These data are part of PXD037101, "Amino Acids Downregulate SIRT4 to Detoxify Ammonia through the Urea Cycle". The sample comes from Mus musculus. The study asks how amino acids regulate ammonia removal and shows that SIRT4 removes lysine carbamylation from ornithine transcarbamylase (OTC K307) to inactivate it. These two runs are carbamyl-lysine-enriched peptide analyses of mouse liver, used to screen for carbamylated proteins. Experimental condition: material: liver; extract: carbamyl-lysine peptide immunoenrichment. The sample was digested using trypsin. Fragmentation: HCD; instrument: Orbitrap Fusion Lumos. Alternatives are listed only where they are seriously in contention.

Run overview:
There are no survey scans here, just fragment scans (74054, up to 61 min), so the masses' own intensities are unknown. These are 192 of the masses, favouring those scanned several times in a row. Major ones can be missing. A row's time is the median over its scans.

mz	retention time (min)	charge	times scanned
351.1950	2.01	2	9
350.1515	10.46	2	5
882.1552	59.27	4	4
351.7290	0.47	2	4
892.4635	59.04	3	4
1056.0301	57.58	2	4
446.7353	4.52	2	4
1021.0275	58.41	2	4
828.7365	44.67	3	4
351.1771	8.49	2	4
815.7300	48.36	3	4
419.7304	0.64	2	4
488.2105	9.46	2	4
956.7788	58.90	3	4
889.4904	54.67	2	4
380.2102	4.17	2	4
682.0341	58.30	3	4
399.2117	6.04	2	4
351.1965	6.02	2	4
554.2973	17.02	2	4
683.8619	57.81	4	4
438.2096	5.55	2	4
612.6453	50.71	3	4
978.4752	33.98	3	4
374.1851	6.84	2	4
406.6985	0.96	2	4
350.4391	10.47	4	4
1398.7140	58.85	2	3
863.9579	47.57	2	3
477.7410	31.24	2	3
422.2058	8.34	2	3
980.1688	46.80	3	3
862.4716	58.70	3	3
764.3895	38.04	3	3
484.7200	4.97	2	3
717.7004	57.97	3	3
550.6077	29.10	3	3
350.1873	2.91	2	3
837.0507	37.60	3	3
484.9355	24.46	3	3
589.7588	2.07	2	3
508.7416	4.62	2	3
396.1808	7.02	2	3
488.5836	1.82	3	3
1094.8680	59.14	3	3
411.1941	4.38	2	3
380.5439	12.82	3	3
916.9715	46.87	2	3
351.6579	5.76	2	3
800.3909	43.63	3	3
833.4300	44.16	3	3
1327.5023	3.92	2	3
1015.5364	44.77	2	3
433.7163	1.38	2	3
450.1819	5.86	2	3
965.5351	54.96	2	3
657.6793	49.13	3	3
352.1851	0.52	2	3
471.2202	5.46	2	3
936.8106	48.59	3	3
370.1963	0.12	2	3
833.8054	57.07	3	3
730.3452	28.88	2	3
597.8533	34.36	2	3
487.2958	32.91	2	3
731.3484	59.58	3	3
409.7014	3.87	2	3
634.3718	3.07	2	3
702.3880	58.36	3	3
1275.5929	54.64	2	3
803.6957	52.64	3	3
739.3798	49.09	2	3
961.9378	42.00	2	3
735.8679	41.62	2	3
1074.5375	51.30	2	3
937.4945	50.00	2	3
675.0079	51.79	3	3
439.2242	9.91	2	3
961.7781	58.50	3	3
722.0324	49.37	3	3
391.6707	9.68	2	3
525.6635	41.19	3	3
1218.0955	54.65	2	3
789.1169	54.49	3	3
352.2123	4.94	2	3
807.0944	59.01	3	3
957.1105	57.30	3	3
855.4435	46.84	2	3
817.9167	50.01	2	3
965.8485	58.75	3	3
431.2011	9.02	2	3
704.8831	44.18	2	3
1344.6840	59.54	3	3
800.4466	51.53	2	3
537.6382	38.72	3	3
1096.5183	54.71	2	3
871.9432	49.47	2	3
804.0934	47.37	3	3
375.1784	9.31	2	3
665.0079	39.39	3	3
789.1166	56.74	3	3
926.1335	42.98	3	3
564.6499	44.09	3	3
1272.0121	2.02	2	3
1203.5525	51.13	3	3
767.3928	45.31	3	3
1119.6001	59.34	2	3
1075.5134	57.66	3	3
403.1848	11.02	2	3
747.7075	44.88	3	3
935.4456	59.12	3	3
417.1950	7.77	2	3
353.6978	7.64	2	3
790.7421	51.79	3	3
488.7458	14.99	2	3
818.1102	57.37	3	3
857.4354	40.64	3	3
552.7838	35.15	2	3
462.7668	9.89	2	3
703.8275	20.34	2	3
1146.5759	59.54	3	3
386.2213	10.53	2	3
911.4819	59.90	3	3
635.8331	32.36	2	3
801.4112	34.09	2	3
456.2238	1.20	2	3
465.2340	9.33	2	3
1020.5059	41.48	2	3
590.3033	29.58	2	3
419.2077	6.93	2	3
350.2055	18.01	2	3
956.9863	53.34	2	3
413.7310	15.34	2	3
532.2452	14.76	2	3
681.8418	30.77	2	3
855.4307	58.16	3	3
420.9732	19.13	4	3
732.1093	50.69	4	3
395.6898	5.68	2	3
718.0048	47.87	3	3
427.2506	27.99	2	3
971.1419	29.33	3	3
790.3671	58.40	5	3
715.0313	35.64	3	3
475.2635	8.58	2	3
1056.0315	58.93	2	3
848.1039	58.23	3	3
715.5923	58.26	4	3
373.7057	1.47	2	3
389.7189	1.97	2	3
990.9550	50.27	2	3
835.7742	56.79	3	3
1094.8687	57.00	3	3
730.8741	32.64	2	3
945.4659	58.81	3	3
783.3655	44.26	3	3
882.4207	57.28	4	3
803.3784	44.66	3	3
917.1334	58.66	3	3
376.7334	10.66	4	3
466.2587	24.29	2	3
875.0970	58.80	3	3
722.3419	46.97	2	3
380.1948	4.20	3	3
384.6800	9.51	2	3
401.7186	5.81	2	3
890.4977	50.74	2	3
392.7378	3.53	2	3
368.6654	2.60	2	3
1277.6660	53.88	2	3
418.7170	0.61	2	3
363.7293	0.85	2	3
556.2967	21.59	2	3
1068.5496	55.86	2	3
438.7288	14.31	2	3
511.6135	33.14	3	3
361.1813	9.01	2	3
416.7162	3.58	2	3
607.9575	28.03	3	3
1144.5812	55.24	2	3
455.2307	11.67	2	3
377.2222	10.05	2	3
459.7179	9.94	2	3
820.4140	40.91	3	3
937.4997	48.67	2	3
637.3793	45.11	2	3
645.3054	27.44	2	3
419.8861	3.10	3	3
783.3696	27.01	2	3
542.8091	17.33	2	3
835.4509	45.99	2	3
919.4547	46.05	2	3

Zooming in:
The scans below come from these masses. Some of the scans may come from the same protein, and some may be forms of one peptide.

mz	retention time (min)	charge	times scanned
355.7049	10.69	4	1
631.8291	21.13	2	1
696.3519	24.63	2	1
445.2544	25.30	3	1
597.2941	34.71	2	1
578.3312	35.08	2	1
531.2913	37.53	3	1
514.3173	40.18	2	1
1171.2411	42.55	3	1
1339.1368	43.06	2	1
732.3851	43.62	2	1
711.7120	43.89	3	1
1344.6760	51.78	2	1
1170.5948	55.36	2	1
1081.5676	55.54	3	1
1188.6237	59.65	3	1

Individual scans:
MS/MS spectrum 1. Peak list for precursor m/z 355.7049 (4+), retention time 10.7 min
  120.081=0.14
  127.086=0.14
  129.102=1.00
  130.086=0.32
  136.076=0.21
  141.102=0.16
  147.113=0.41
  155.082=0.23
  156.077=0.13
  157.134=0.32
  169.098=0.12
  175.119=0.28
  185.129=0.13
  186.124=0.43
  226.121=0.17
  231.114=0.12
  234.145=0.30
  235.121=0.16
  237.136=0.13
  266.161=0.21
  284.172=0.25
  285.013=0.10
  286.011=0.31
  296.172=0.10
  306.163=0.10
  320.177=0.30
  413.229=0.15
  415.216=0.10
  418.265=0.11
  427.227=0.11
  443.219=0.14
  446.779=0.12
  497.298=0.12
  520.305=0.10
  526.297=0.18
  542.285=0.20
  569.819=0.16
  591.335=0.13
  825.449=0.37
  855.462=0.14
Ions assigned: 147.113: y(1) +K, 284.172: y(2) +H, 520.305: y(4) +HV, 591.335: y(5) +A, 296.172: y(5)(2+), 825.449: y(7) +PH, 413.229: y(7)(2+), 569.819: y(11)(2+), 185.129: b(2) +IA, 129.102: y(1)-H2O, 130.086: y(1)-NH3, 266.161: y(2)-H2O, 157.134: a(2), 226.121: internal-APG, 542.285: internal-PHAHV
Call: IAPGAGKPHAHVHK
How sure: 99%
Other contenders: -
From: Inositol polyphosphate-5-phosphatase A (Inpp5a, Q7TNC9)

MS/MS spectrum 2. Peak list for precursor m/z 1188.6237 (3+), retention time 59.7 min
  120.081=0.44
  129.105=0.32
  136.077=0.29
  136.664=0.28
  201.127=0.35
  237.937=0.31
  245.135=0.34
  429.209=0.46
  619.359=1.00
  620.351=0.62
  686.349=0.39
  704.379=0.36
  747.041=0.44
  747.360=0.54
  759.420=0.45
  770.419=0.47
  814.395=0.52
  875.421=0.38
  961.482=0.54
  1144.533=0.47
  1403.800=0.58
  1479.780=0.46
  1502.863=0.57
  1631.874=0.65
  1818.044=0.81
Ions assigned: nothing assigned
Call: no reliable match

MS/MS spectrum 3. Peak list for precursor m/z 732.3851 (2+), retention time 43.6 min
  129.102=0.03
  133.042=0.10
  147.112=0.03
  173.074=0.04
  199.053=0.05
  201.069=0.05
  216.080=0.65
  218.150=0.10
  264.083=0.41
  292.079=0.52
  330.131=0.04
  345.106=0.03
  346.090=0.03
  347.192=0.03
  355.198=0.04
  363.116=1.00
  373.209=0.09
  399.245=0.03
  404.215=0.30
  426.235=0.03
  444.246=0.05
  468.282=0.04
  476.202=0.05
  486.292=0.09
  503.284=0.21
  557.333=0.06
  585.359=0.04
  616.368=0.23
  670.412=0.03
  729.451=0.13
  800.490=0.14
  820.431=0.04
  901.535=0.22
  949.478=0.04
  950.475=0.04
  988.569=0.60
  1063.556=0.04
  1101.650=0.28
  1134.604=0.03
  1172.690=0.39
Ions assigned: 147.112: y(1) +K, 218.150: y(2) +A, 347.192: y(3) +E, 404.215: y(4) +G, 503.284: y(5) +V, 616.368: y(6) +L, 729.451: y(7) +I, 800.490: y(8) +A, 901.535: y(9) +T, 988.569: y(10) +S, 1101.650: y(11) +L, 1172.690: y(12) +A, 292.079: b(2) +C[+57.0215]M, 363.116: b(3) +A, 476.202: b(4) +L, 129.102: y(1)-H2O, 345.106: b(3)-H2O, 133.042: a(1), 264.083: a(2), 373.209: internal-ALST
Call: C[+57.0215]MALSTAILVGEAK
How sure: 99%
Other contenders: -
From: Methylmalonate-semialdehyde/malonate-semialdehyde dehydrogenase [acylating], mitochondrial (Aldh6a1, Q9EQ20)

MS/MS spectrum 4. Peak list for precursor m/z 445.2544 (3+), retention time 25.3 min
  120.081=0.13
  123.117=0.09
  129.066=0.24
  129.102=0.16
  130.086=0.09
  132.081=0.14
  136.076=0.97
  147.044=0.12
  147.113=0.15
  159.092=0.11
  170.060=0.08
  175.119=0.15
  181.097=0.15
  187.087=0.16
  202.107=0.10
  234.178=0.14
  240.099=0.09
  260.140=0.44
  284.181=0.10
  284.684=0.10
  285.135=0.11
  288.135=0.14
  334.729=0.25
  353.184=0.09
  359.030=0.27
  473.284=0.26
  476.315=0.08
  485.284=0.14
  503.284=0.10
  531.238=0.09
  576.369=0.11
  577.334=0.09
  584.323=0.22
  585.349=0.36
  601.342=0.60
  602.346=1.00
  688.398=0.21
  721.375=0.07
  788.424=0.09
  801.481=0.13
Ions assigned: 147.113: y(1) +K, 503.284: y(4) +ENL, 688.398: y(5) +K[+57.0215], 801.481: y(6) +I, 129.102: y(1)-H2O, 130.086: y(1)-NH3, 577.334: y(9)-NH3(2+), 136.076: immonium Y
Call: YQQLIK[+57.0215]ENLK
How sure: 40%
Other contenders: -
From: Methylmalonate-semialdehyde/malonate-semialdehyde dehydrogenase [acylating], mitochondrial (Aldh6a1, Q9EQ20), if the peptide is right

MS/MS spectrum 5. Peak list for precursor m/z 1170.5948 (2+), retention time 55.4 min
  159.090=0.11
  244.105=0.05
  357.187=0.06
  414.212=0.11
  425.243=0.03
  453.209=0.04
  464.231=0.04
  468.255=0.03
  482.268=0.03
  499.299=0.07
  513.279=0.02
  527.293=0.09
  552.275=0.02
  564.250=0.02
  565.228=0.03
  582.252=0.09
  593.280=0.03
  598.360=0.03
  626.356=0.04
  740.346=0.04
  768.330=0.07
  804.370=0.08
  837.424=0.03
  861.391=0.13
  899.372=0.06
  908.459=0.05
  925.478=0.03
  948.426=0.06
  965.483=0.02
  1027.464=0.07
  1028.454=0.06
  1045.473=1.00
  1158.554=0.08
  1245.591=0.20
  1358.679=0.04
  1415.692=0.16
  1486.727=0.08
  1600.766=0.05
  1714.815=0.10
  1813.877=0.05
Ions assigned: 464.231: y(3) +WMK, 593.280: y(4) +E, 804.370: y(6) +PN, 861.391: y(7) +G, 948.426: y(8) +S, 1045.473: y(9) +P, 1158.554: y(10) +I, 1245.591: y(11) +S, 1358.679: y(12) +I, 1415.692: y(13) +G, 1486.727: y(14) +A, 1600.766: y(15) +N, 1714.815: y(16) +N, 1813.877: y(17) +V, 357.187: b(3) +GLW, 414.212: b(4) +G, 527.293: b(5) +L, 626.356: b(6) +V, 925.478: b(9) +NNA, 1027.464: y(9)-H2O, 1028.454: y(9)-NH3, 837.424: b(8)-NH3, 908.459: b(9)-NH3, 965.483: b(10)-NH3, 499.299: a(5), 244.105: internal-WG, 453.209: internal-PSGPN, 582.252: internal-PSGPNE, 159.090: immonium W
Call: GLWGLVNNAGISIPSGPNEWMK
How sure: 99%
Other contenders: -
From: RDH16 family member 1 (Rdh16f1, E9Q9P8)

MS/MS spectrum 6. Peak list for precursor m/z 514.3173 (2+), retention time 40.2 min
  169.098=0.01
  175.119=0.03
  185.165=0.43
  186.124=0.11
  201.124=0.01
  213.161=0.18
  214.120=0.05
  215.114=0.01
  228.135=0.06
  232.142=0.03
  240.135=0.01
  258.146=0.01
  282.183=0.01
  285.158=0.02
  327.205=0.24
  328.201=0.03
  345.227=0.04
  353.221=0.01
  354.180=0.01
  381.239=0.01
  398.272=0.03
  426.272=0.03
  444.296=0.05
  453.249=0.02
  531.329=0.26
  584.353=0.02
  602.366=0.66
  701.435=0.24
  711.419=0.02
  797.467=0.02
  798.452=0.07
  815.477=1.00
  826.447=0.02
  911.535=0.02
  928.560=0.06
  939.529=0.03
Ions assigned: 175.119: y(1) +R, 232.142: y(2) +G, 345.227: y(3) +L, 444.296: y(4) +V, 531.329: y(5) +S, 602.366: y(6) +A, 701.435: y(7) +V, 815.477: y(8) +N, 928.560: y(9) +I, 213.161: b(2) +VI, 327.205: b(3) +N, 426.272: b(4) +V, 215.114: y(2)-NH3, 328.201: y(3)-NH3, 584.353: y(6)-H2O, 797.467: y(8)-H2O, 798.452: y(8)-NH3, 911.535: y(9)-NH3, 185.165: a(2), 186.124: internal-NV-CO, 214.120: internal-NV, 228.135: internal-IN, 240.135: internal-VAS-H2O, 258.146: internal-VAS, 285.158: internal-NVA
Call: VINVASVLGR
How sure: 99%
Other contenders: -
From: RDH16 family member 1 (Rdh16f1, E9Q9P8)

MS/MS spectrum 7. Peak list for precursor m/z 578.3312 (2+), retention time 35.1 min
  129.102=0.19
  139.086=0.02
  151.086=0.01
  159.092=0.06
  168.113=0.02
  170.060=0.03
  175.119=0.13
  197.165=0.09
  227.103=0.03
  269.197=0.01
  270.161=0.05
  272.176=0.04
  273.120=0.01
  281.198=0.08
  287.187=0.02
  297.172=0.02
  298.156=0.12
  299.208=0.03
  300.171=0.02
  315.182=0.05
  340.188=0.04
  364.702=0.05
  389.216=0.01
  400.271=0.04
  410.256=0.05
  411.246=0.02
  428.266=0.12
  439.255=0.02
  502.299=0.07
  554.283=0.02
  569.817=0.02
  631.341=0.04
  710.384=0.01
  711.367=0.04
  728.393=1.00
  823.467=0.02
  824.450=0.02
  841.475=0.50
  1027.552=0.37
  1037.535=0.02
Ions assigned: 175.119: y(1) +R, 389.216: y(3) +VD, 502.299: y(4) +L, 631.341: y(5) +E, 728.393: y(6) +P, 364.702: y(6)(2+), 841.475: y(7) +L, 1027.552: y(8) +W, 315.182: b(2) +KW, 428.266: b(3) +L, 273.120: y(2)-NH3, 710.384: y(6)-H2O, 711.367: y(6)-NH3, 823.467: y(7)-H2O, 824.450: y(7)-NH3, 297.172: b(2)-H2O, 298.156: b(2)-NH3, 410.256: b(3)-H2O, 287.187: a(2), 400.271: a(3), 569.817: precursor-NH3(2+), 227.103: internal-PE, 272.176: internal-WL-CO, 300.171: internal-WL, 340.188: internal-LPE, 439.255: internal-PELV, 554.283: internal-PELVD, 159.092: immonium W
Call: KWLPELVDR
How sure: 99%
Other contenders: -
From: Methylmalonate-semialdehyde/malonate-semialdehyde dehydrogenase [acylating], mitochondrial (Aldh6a1, Q9EQ20)

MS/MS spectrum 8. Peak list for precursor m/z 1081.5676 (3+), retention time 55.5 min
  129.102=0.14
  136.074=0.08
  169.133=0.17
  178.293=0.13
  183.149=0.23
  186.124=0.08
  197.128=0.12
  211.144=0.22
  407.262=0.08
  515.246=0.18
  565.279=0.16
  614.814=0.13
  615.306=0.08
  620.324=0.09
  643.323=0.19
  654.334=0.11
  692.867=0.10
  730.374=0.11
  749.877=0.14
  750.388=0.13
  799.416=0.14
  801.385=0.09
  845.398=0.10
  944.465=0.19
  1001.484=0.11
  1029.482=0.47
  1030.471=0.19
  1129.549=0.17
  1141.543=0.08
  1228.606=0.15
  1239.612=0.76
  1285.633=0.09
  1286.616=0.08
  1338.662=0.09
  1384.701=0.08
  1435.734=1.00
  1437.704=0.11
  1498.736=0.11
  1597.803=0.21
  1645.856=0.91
Ions assigned: 801.385: y(7), 1029.482: y(9) +PM, 515.246: y(9)(2+), 1239.612: y(11) +PL, 620.324: y(11)(2+), 1338.662: y(12) +V, 1435.734: y(13) +P, 1645.856: y(15) +PI, 730.374: b(6), 845.398: b(7) +D, 944.465: b(8) +V, 1001.484: b(9) +G, 1129.549: b(10) +Q, 565.279: b(10)(2+), 1228.606: b(11) +V, 614.814: b(11)(2+), 1285.633: b(12) +G, 643.323: b(12)(2+), 1384.701: b(13) +V, 692.867: b(13)(2+), 1498.736: b(14) +N, 749.877: b(14)(2+), 1597.803: b(15) +V, 799.416: b(15)(2+), 169.133: internal-VP-CO, 183.149: internal-PI-CO, 197.128: internal-VP, 211.144: internal-PI, 407.262: internal-VPIP, 136.074: immonium Y
Call: KYAHMVDVGQVGVNVPIPVPLPMFSFTGSR
How sure: 99%
Other contenders: -
From: Methylmalonate-semialdehyde/malonate-semialdehyde dehydrogenase [acylating], mitochondrial (Aldh6a1, Q9EQ20)

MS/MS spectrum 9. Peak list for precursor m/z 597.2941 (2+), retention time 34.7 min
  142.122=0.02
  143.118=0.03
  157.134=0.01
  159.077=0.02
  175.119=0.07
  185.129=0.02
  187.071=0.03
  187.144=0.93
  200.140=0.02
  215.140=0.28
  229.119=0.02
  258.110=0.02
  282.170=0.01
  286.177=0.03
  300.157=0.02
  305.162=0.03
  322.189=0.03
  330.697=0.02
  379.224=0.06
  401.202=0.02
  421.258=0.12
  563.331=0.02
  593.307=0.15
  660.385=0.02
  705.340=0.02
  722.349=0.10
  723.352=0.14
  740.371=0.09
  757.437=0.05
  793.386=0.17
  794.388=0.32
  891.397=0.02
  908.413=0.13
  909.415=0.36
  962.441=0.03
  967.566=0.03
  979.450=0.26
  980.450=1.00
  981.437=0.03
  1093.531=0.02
Ions assigned: 175.119: y(1) +R, 322.189: y(2) +F, 421.258: y(3) +V, 593.307: y(5) +GD, 722.349: y(6) +E, 793.386: y(7) +A, 908.413: y(8) +D, 979.450: y(9) +A, 215.140: b(2) +TL, 286.177: b(3) +A, 401.202: b(4) +D, 305.162: y(2)-NH3, 187.144: a(2), 157.134: internal-LA-CO, 159.077: internal-AD-CO, 185.129: internal-LA, 187.071: internal-AD, 258.110: internal-ADA, 300.157: internal-LAD
Call: TLADAEGDVFR
How sure: 99%
Other contenders: -
From: Methylmalonate-semialdehyde/malonate-semialdehyde dehydrogenase [acylating], mitochondrial (Aldh6a1, Q9EQ20)

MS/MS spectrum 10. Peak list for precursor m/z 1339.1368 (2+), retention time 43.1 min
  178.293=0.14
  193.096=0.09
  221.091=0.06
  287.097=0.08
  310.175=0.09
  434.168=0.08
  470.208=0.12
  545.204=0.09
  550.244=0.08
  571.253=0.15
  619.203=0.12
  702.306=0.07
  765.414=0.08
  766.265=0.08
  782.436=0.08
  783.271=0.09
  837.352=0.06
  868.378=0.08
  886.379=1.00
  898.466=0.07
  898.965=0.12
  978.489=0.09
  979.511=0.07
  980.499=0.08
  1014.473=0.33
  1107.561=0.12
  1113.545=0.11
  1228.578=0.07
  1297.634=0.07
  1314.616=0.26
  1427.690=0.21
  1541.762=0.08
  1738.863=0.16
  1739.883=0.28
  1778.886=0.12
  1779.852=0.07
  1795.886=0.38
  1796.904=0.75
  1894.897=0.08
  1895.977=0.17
Ions assigned: 310.175: y(2) +YK, 470.208: y(3) +C[+57.0215], 571.253: y(4) +T, 702.306: y(5) +M, 886.379: y(7) +PS, 1014.473: y(8) +K, 1113.545: y(9) +V, 1314.616: y(11) +SN, 1427.690: y(12) +I, 1738.863: y(15) +PTI, 1795.886: y(16) +G, 898.466: y(16)(2+), 221.091: b(2) +GY, 868.378: y(7)-H2O, 1778.886: y(16)-NH3, 619.203: b(6)-NH3, 766.265: b(7)-NH3, 193.096: a(2), 287.097: internal-N[+0.9840]GN, 434.168: internal-N[+0.9840]GNF, 898.965: y(16)(2+) iso1, 1796.904: y(16) iso1
Call: GYEN[+0.9840]GNFVGPTIISNVKPSMTC[+57.0215]YK
How sure: 30%
Other contenders: GYENGNFVGPTIISN[+0.9840]VKPSMTC[+57.0215]YK 20%; GYENGN[+0.9840]FVGPTIISNVKPSMTC[+57.0215]YK 5%
Positional isomers that this scan does not fully resolve.
From: Methylmalonate-semialdehyde/malonate-semialdehyde dehydrogenase [acylating], mitochondrial (Aldh6a1, Q9EQ20), if the peptide is right

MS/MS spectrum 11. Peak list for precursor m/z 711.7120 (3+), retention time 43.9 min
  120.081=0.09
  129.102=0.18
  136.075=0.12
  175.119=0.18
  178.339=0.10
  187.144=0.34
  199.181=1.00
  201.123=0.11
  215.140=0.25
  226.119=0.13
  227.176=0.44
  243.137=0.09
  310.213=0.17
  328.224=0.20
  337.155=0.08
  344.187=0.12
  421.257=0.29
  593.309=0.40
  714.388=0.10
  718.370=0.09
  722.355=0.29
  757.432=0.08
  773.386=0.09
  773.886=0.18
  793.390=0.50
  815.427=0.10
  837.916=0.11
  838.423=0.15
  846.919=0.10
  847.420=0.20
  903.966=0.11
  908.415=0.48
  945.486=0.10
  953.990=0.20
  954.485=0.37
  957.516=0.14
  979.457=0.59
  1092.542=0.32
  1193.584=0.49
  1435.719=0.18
Against scan 9, the neutral mass is about 939.54 Da heavier. Shared peaks include scan 9's y(1), y(3), y(5), y(6), y(7), y(8) and y(9).
Ions assigned: 175.119: y(1) +R, 421.257: y(3) +VF, 593.309: y(5) +GD, 722.355: y(6) +E, 793.390: y(7) +A, 908.415: y(8) +D, 979.457: y(9) +A, 1092.542: y(10) +L, 1193.584: y(11) +T, 1435.719: y(13) +GK[+57.0215], 718.370: y(13)(2+), 846.919: y(15)(2+) +EQ, 953.990: y(17)(2+) +TL, 227.176: b(2) +LI, 328.224: b(3) +T, 773.386: y(14)-H2O(2+), 773.886: y(14)-NH3(2+), 837.916: y(15)-H2O(2+), 945.486: y(17)-NH3(2+), 310.213: b(3)-H2O, 199.181: a(2), 187.144: internal-IT-CO, 215.140: internal-IT, 243.137: internal-LE, 120.081: immonium F, 838.423: y(15)-H2O(2+) iso1, 847.420: y(15)(2+) iso1, 954.485: y(17)(2+) iso1
Call: LITLEQGK[+57.0215]TLADAEGDVFR
How sure: 75%
Other contenders: -
From: Methylmalonate-semialdehyde/malonate-semialdehyde dehydrogenase [acylating], mitochondrial (Aldh6a1, Q9EQ20), if the peptide is right

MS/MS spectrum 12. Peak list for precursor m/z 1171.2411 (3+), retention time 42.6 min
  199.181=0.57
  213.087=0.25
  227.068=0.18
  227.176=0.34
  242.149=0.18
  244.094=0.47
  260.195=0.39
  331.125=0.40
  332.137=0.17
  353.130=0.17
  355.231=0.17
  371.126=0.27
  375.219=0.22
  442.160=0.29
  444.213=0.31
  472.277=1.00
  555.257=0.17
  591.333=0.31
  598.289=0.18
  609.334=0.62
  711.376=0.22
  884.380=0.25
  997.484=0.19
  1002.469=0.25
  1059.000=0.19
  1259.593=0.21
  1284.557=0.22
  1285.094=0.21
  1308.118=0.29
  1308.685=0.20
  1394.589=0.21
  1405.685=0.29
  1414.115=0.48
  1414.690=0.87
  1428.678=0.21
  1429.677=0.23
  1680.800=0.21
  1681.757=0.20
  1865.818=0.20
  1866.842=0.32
Ions assigned: 260.195: y(2) +IK, 375.219: y(3) +D, 472.277: y(4) +P, 609.334: y(5) +H, 884.380: y(7) +C[+57.0215]D, 997.484: y(8) +I, 1259.593: y(10) +N[+0.9840]F, 1429.677: y(12) +AV, 1681.757: y(14) +HD, 1866.842: y(16) +GQ, 1002.469: y(17)(2+) +H, 1059.000: y(18)(2+) +I, 1308.118: y(23)(2+), 227.176: b(2) +LL, 355.231: b(3) +Q, 591.333: y(5)-H2O, 1405.685: y(25)-NH3(2+), 199.181: a(2), 213.087: internal-PD, 242.149: internal-LQ, 244.094: internal-QD, 331.125: internal-QDS
Call: LLQDSGAPDGTLNIIHGQHDAVN[+0.9840]FIC[+57.0215]DHPDIK
How sure: 75%
Other contenders: -
From: Methylmalonate-semialdehyde/malonate-semialdehyde dehydrogenase [acylating], mitochondrial (Aldh6a1, Q9EQ20), if the peptide is right

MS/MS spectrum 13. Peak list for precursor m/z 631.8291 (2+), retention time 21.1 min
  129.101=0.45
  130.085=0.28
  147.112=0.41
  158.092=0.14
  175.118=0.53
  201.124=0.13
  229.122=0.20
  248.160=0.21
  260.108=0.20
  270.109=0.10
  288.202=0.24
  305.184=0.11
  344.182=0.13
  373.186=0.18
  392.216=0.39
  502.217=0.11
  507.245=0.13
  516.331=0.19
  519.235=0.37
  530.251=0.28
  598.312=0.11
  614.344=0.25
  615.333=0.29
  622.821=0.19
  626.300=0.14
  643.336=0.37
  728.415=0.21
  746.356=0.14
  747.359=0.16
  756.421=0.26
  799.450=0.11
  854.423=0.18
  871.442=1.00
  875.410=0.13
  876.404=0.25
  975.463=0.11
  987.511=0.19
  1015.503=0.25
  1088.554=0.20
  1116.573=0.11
Ions assigned: 147.112: y(1) +K, 248.160: y(2) +T, 305.184: y(3) +G, 392.216: y(4) +S, 507.245: y(5) +D, 530.251: b(4), 643.336: b(5) +L, 756.421: b(6) +I, 871.442: b(7) +D, 1015.503: b(9) +SG, 129.101: y(1)-H2O, 130.085: y(1)-NH3, 1088.554: y(10)-H2O, 626.300: b(5)-NH3, 854.423: b(7)-NH3, 987.511: a(9), 622.821: precursor-H2O(2+), 260.108: internal-VC[+57.0215]
Call: RVC[+57.0215]NLIDSGTK
How sure: 99%
Other contenders: -
From: Methylmalonate-semialdehyde/malonate-semialdehyde dehydrogenase [acylating], mitochondrial (Aldh6a1, Q9EQ20)

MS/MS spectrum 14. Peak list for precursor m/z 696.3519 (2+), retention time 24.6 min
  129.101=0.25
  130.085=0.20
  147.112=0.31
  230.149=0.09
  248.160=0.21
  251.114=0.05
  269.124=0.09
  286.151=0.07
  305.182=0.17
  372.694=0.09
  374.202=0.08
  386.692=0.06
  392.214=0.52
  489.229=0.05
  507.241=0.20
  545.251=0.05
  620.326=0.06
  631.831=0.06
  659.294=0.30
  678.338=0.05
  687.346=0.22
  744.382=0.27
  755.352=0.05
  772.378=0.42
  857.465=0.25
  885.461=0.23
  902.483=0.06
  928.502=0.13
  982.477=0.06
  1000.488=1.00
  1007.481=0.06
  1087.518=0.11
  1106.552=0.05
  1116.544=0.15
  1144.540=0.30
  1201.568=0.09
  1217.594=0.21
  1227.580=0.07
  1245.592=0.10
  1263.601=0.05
Relative to scan 13, the neutral mass is about 129.05 Da heavier. The peaks in common include that scan's y(1), y(2), y(3), y(4) and y(5). Moved by the same mass: scan 13's b(4) to 659.294 (b(5) here), b(5) to 772.378 (b(6) here), b(6) to 885.461 (b(7) here), b(7) to 1000.488 (b(8) here), b(9) to 1144.540 (b(10) here).
Ions assigned: 147.112: y(1) +K, 248.160: y(2) +T, 305.182: y(3) +G, 392.214: y(4) +S, 507.241: y(5) +D, 620.326: y(6) +I, 1007.481: y(9) +C[+57.0215]NL, 1106.552: y(10) +V, 631.831: y(11)(2+) +R, 286.151: b(2) +ER, 545.251: b(4) +VC[+57.0215], 659.294: b(5) +N, 772.378: b(6) +L, 386.692: b(6)(2+), 885.461: b(7) +I, 1000.488: b(8) +D, 1087.518: b(9) +S, 1144.540: b(10) +G, 1245.592: b(11) +T, 129.101: y(1)-H2O, 130.085: y(1)-NH3, 230.149: y(2)-H2O, 374.202: y(4)-H2O, 489.229: y(5)-H2O, 269.124: b(2)-NH3, 755.352: b(6)-NH3, 982.477: b(8)-H2O, 1227.580: b(11)-H2O, 744.382: a(6), 857.465: a(7), 1116.544: a(10), 1217.594: a(11), 687.346: precursor-H2O(2+)
Call: ERVC[+57.0215]NLIDSGTK
How sure: 99%
Other contenders: -
From: Methylmalonate-semialdehyde/malonate-semialdehyde dehydrogenase [acylating], mitochondrial (Aldh6a1, Q9EQ20)

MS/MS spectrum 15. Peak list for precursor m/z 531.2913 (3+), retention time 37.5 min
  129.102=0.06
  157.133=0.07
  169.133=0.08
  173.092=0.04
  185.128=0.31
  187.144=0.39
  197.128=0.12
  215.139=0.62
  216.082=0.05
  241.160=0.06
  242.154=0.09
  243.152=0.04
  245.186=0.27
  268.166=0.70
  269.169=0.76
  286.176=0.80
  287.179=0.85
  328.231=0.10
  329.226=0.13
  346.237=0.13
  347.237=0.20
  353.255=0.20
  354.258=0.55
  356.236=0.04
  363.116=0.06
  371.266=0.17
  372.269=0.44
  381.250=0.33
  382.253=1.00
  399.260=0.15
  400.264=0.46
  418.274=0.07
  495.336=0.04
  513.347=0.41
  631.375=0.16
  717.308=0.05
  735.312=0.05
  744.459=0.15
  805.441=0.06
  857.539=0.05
Relative to scan 3, the neutral mass is about 128.10 Da heavier. Recurring here: scan 3's b(3). Shifted by that mass: scan 3's y(5) to 631.375 (y(6) here), y(6) to 744.459 (y(7) here), y(7) to 857.539 (y(8) here).
Ions assigned: 631.375: y(6), 744.459: y(7) +L, 857.539: y(8) +I, 363.116: b(3) +C[+57.0215]MA, 735.312: b(7), 129.102: y(1)-H2O, 328.231: y(3)-H2O, 717.308: b(7)-H2O
Call: C[+57.0215]MALSTAILVGEAKK
How sure: 90%
Other contenders: -
From: Methylmalonate-semialdehyde/malonate-semialdehyde dehydrogenase [acylating], mitochondrial (Aldh6a1, Q9EQ20)

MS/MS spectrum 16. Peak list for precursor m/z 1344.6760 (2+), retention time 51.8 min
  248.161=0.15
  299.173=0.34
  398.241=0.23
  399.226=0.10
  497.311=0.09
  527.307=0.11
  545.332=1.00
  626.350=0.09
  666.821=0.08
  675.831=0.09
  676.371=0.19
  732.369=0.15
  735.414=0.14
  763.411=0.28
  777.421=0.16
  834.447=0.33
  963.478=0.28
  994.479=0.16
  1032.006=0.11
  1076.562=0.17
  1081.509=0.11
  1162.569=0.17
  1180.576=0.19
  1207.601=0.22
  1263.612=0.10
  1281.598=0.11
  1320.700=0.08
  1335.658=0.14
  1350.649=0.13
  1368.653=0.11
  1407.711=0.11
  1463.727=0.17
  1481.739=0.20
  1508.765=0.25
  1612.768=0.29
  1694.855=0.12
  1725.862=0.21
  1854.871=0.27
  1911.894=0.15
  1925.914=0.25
Ions assigned: 248.161: y(2) +TK, 545.332: y(5) +PSI, 676.371: y(6) +M, 777.421: y(7) +T, 963.478: y(9) +GE, 1076.562: y(10) +L, 1207.601: y(11) +M, 1320.700: y(12) +L, 1407.711: y(13) +S, 1508.765: y(14) +T, 1694.855: y(16) +SV, 1854.871: y(17) +C[+57.0215], 1925.914: y(18) +A, 1032.006: y(19)(2+) +H, 299.173: b(3) +GLQ, 398.241: b(4) +V, 497.311: b(5) +V, 626.350: b(6) +E, 763.411: b(7) +H, 834.447: b(8) +A, 994.479: b(9) +C[+57.0215], 1081.509: b(10) +S, 1180.576: b(11) +V, 1368.653: b(13) +TS, 1481.739: b(14) +L, 1612.768: b(15) +M, 1725.862: b(16) +L, 1911.894: b(18) +GE, 1162.569: b(11)-H2O, 1263.612: b(12)-H2O, 1350.649: b(13)-H2O, 675.831: b(13)-H2O(2+), 1463.727: b(14)-H2O, 732.369: b(14)-H2O(2+), 735.414: a(7), 1335.658: precursor-H2O(2+), 399.226: internal-PSIT
Call: GLQVVEHAC[+57.0215]SVTSLMLGETMPSITK
How sure: 99%
Other contenders: -
From: Methylmalonate-semialdehyde/malonate-semialdehyde dehydrogenase [acylating], mitochondrial (Aldh6a1, Q9EQ20)

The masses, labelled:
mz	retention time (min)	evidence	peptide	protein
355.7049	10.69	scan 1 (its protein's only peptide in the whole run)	IAPGAGKPHAHVHK	Inpp5a (rests on one peptide)
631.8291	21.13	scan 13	RVC[+57.0215]NLIDSGTK	Aldh6a1
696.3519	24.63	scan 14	ERVC[+57.0215]NLIDSGTK	Aldh6a1
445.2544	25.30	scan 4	YQQLIK[+57.0215]ENLK (only a guess)	Aldh6a1, if the peptide is right
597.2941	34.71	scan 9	TLADAEGDVFR	Aldh6a1
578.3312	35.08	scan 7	KWLPELVDR	Aldh6a1
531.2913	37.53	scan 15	C[+57.0215]MALSTAILVGEAKK	Aldh6a1
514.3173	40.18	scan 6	VINVASVLGR	Rdh16f1
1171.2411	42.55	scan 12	LLQDSGAPDGTLNIIHGQHDAVN[+0.9840]FIC[+57.0215]DHPDIK (uncertain)	Aldh6a1, if the peptide is right
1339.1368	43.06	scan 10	GYEN[+0.9840]GNFVGPTIISNVKPSMTC[+57.0215]YK (only a guess)	Aldh6a1, if the peptide is right
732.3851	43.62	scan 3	C[+57.0215]MALSTAILVGEAK	Aldh6a1
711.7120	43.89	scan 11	LITLEQGK[+57.0215]TLADAEGDVFR (uncertain)	Aldh6a1, if the peptide is right
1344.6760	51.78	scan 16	GLQVVEHAC[+57.0215]SVTSLMLGETMPSITK	Aldh6a1
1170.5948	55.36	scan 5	GLWGLVNNAGISIPSGPNEWMK	Rdh16f1
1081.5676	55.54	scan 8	KYAHMVDVGQVGVNVPIPVPLPMFSFTGSR	Aldh6a1
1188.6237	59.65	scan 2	unassigned	-

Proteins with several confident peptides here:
- Scans 3, 7, 8, 9, 13, 14, 15 and 16: 8 peptides of Methylmalonate-semialdehyde/malonate-semialdehyde dehydrogenase [acylating], mitochondrial (Aldh6a1, Q9EQ20). These scans cover residues 130-165, 317-339, 365-376 and 459-488 of its 535 residues. Scans 4, 10, 11 and 12 may belong here too.
- Scans 5 and 6: 2 peptides of RDH16 family member 1 (Rdh16f1, E9Q9P8). These scans cover residues 105-126 and 159-168 of its 317 residues.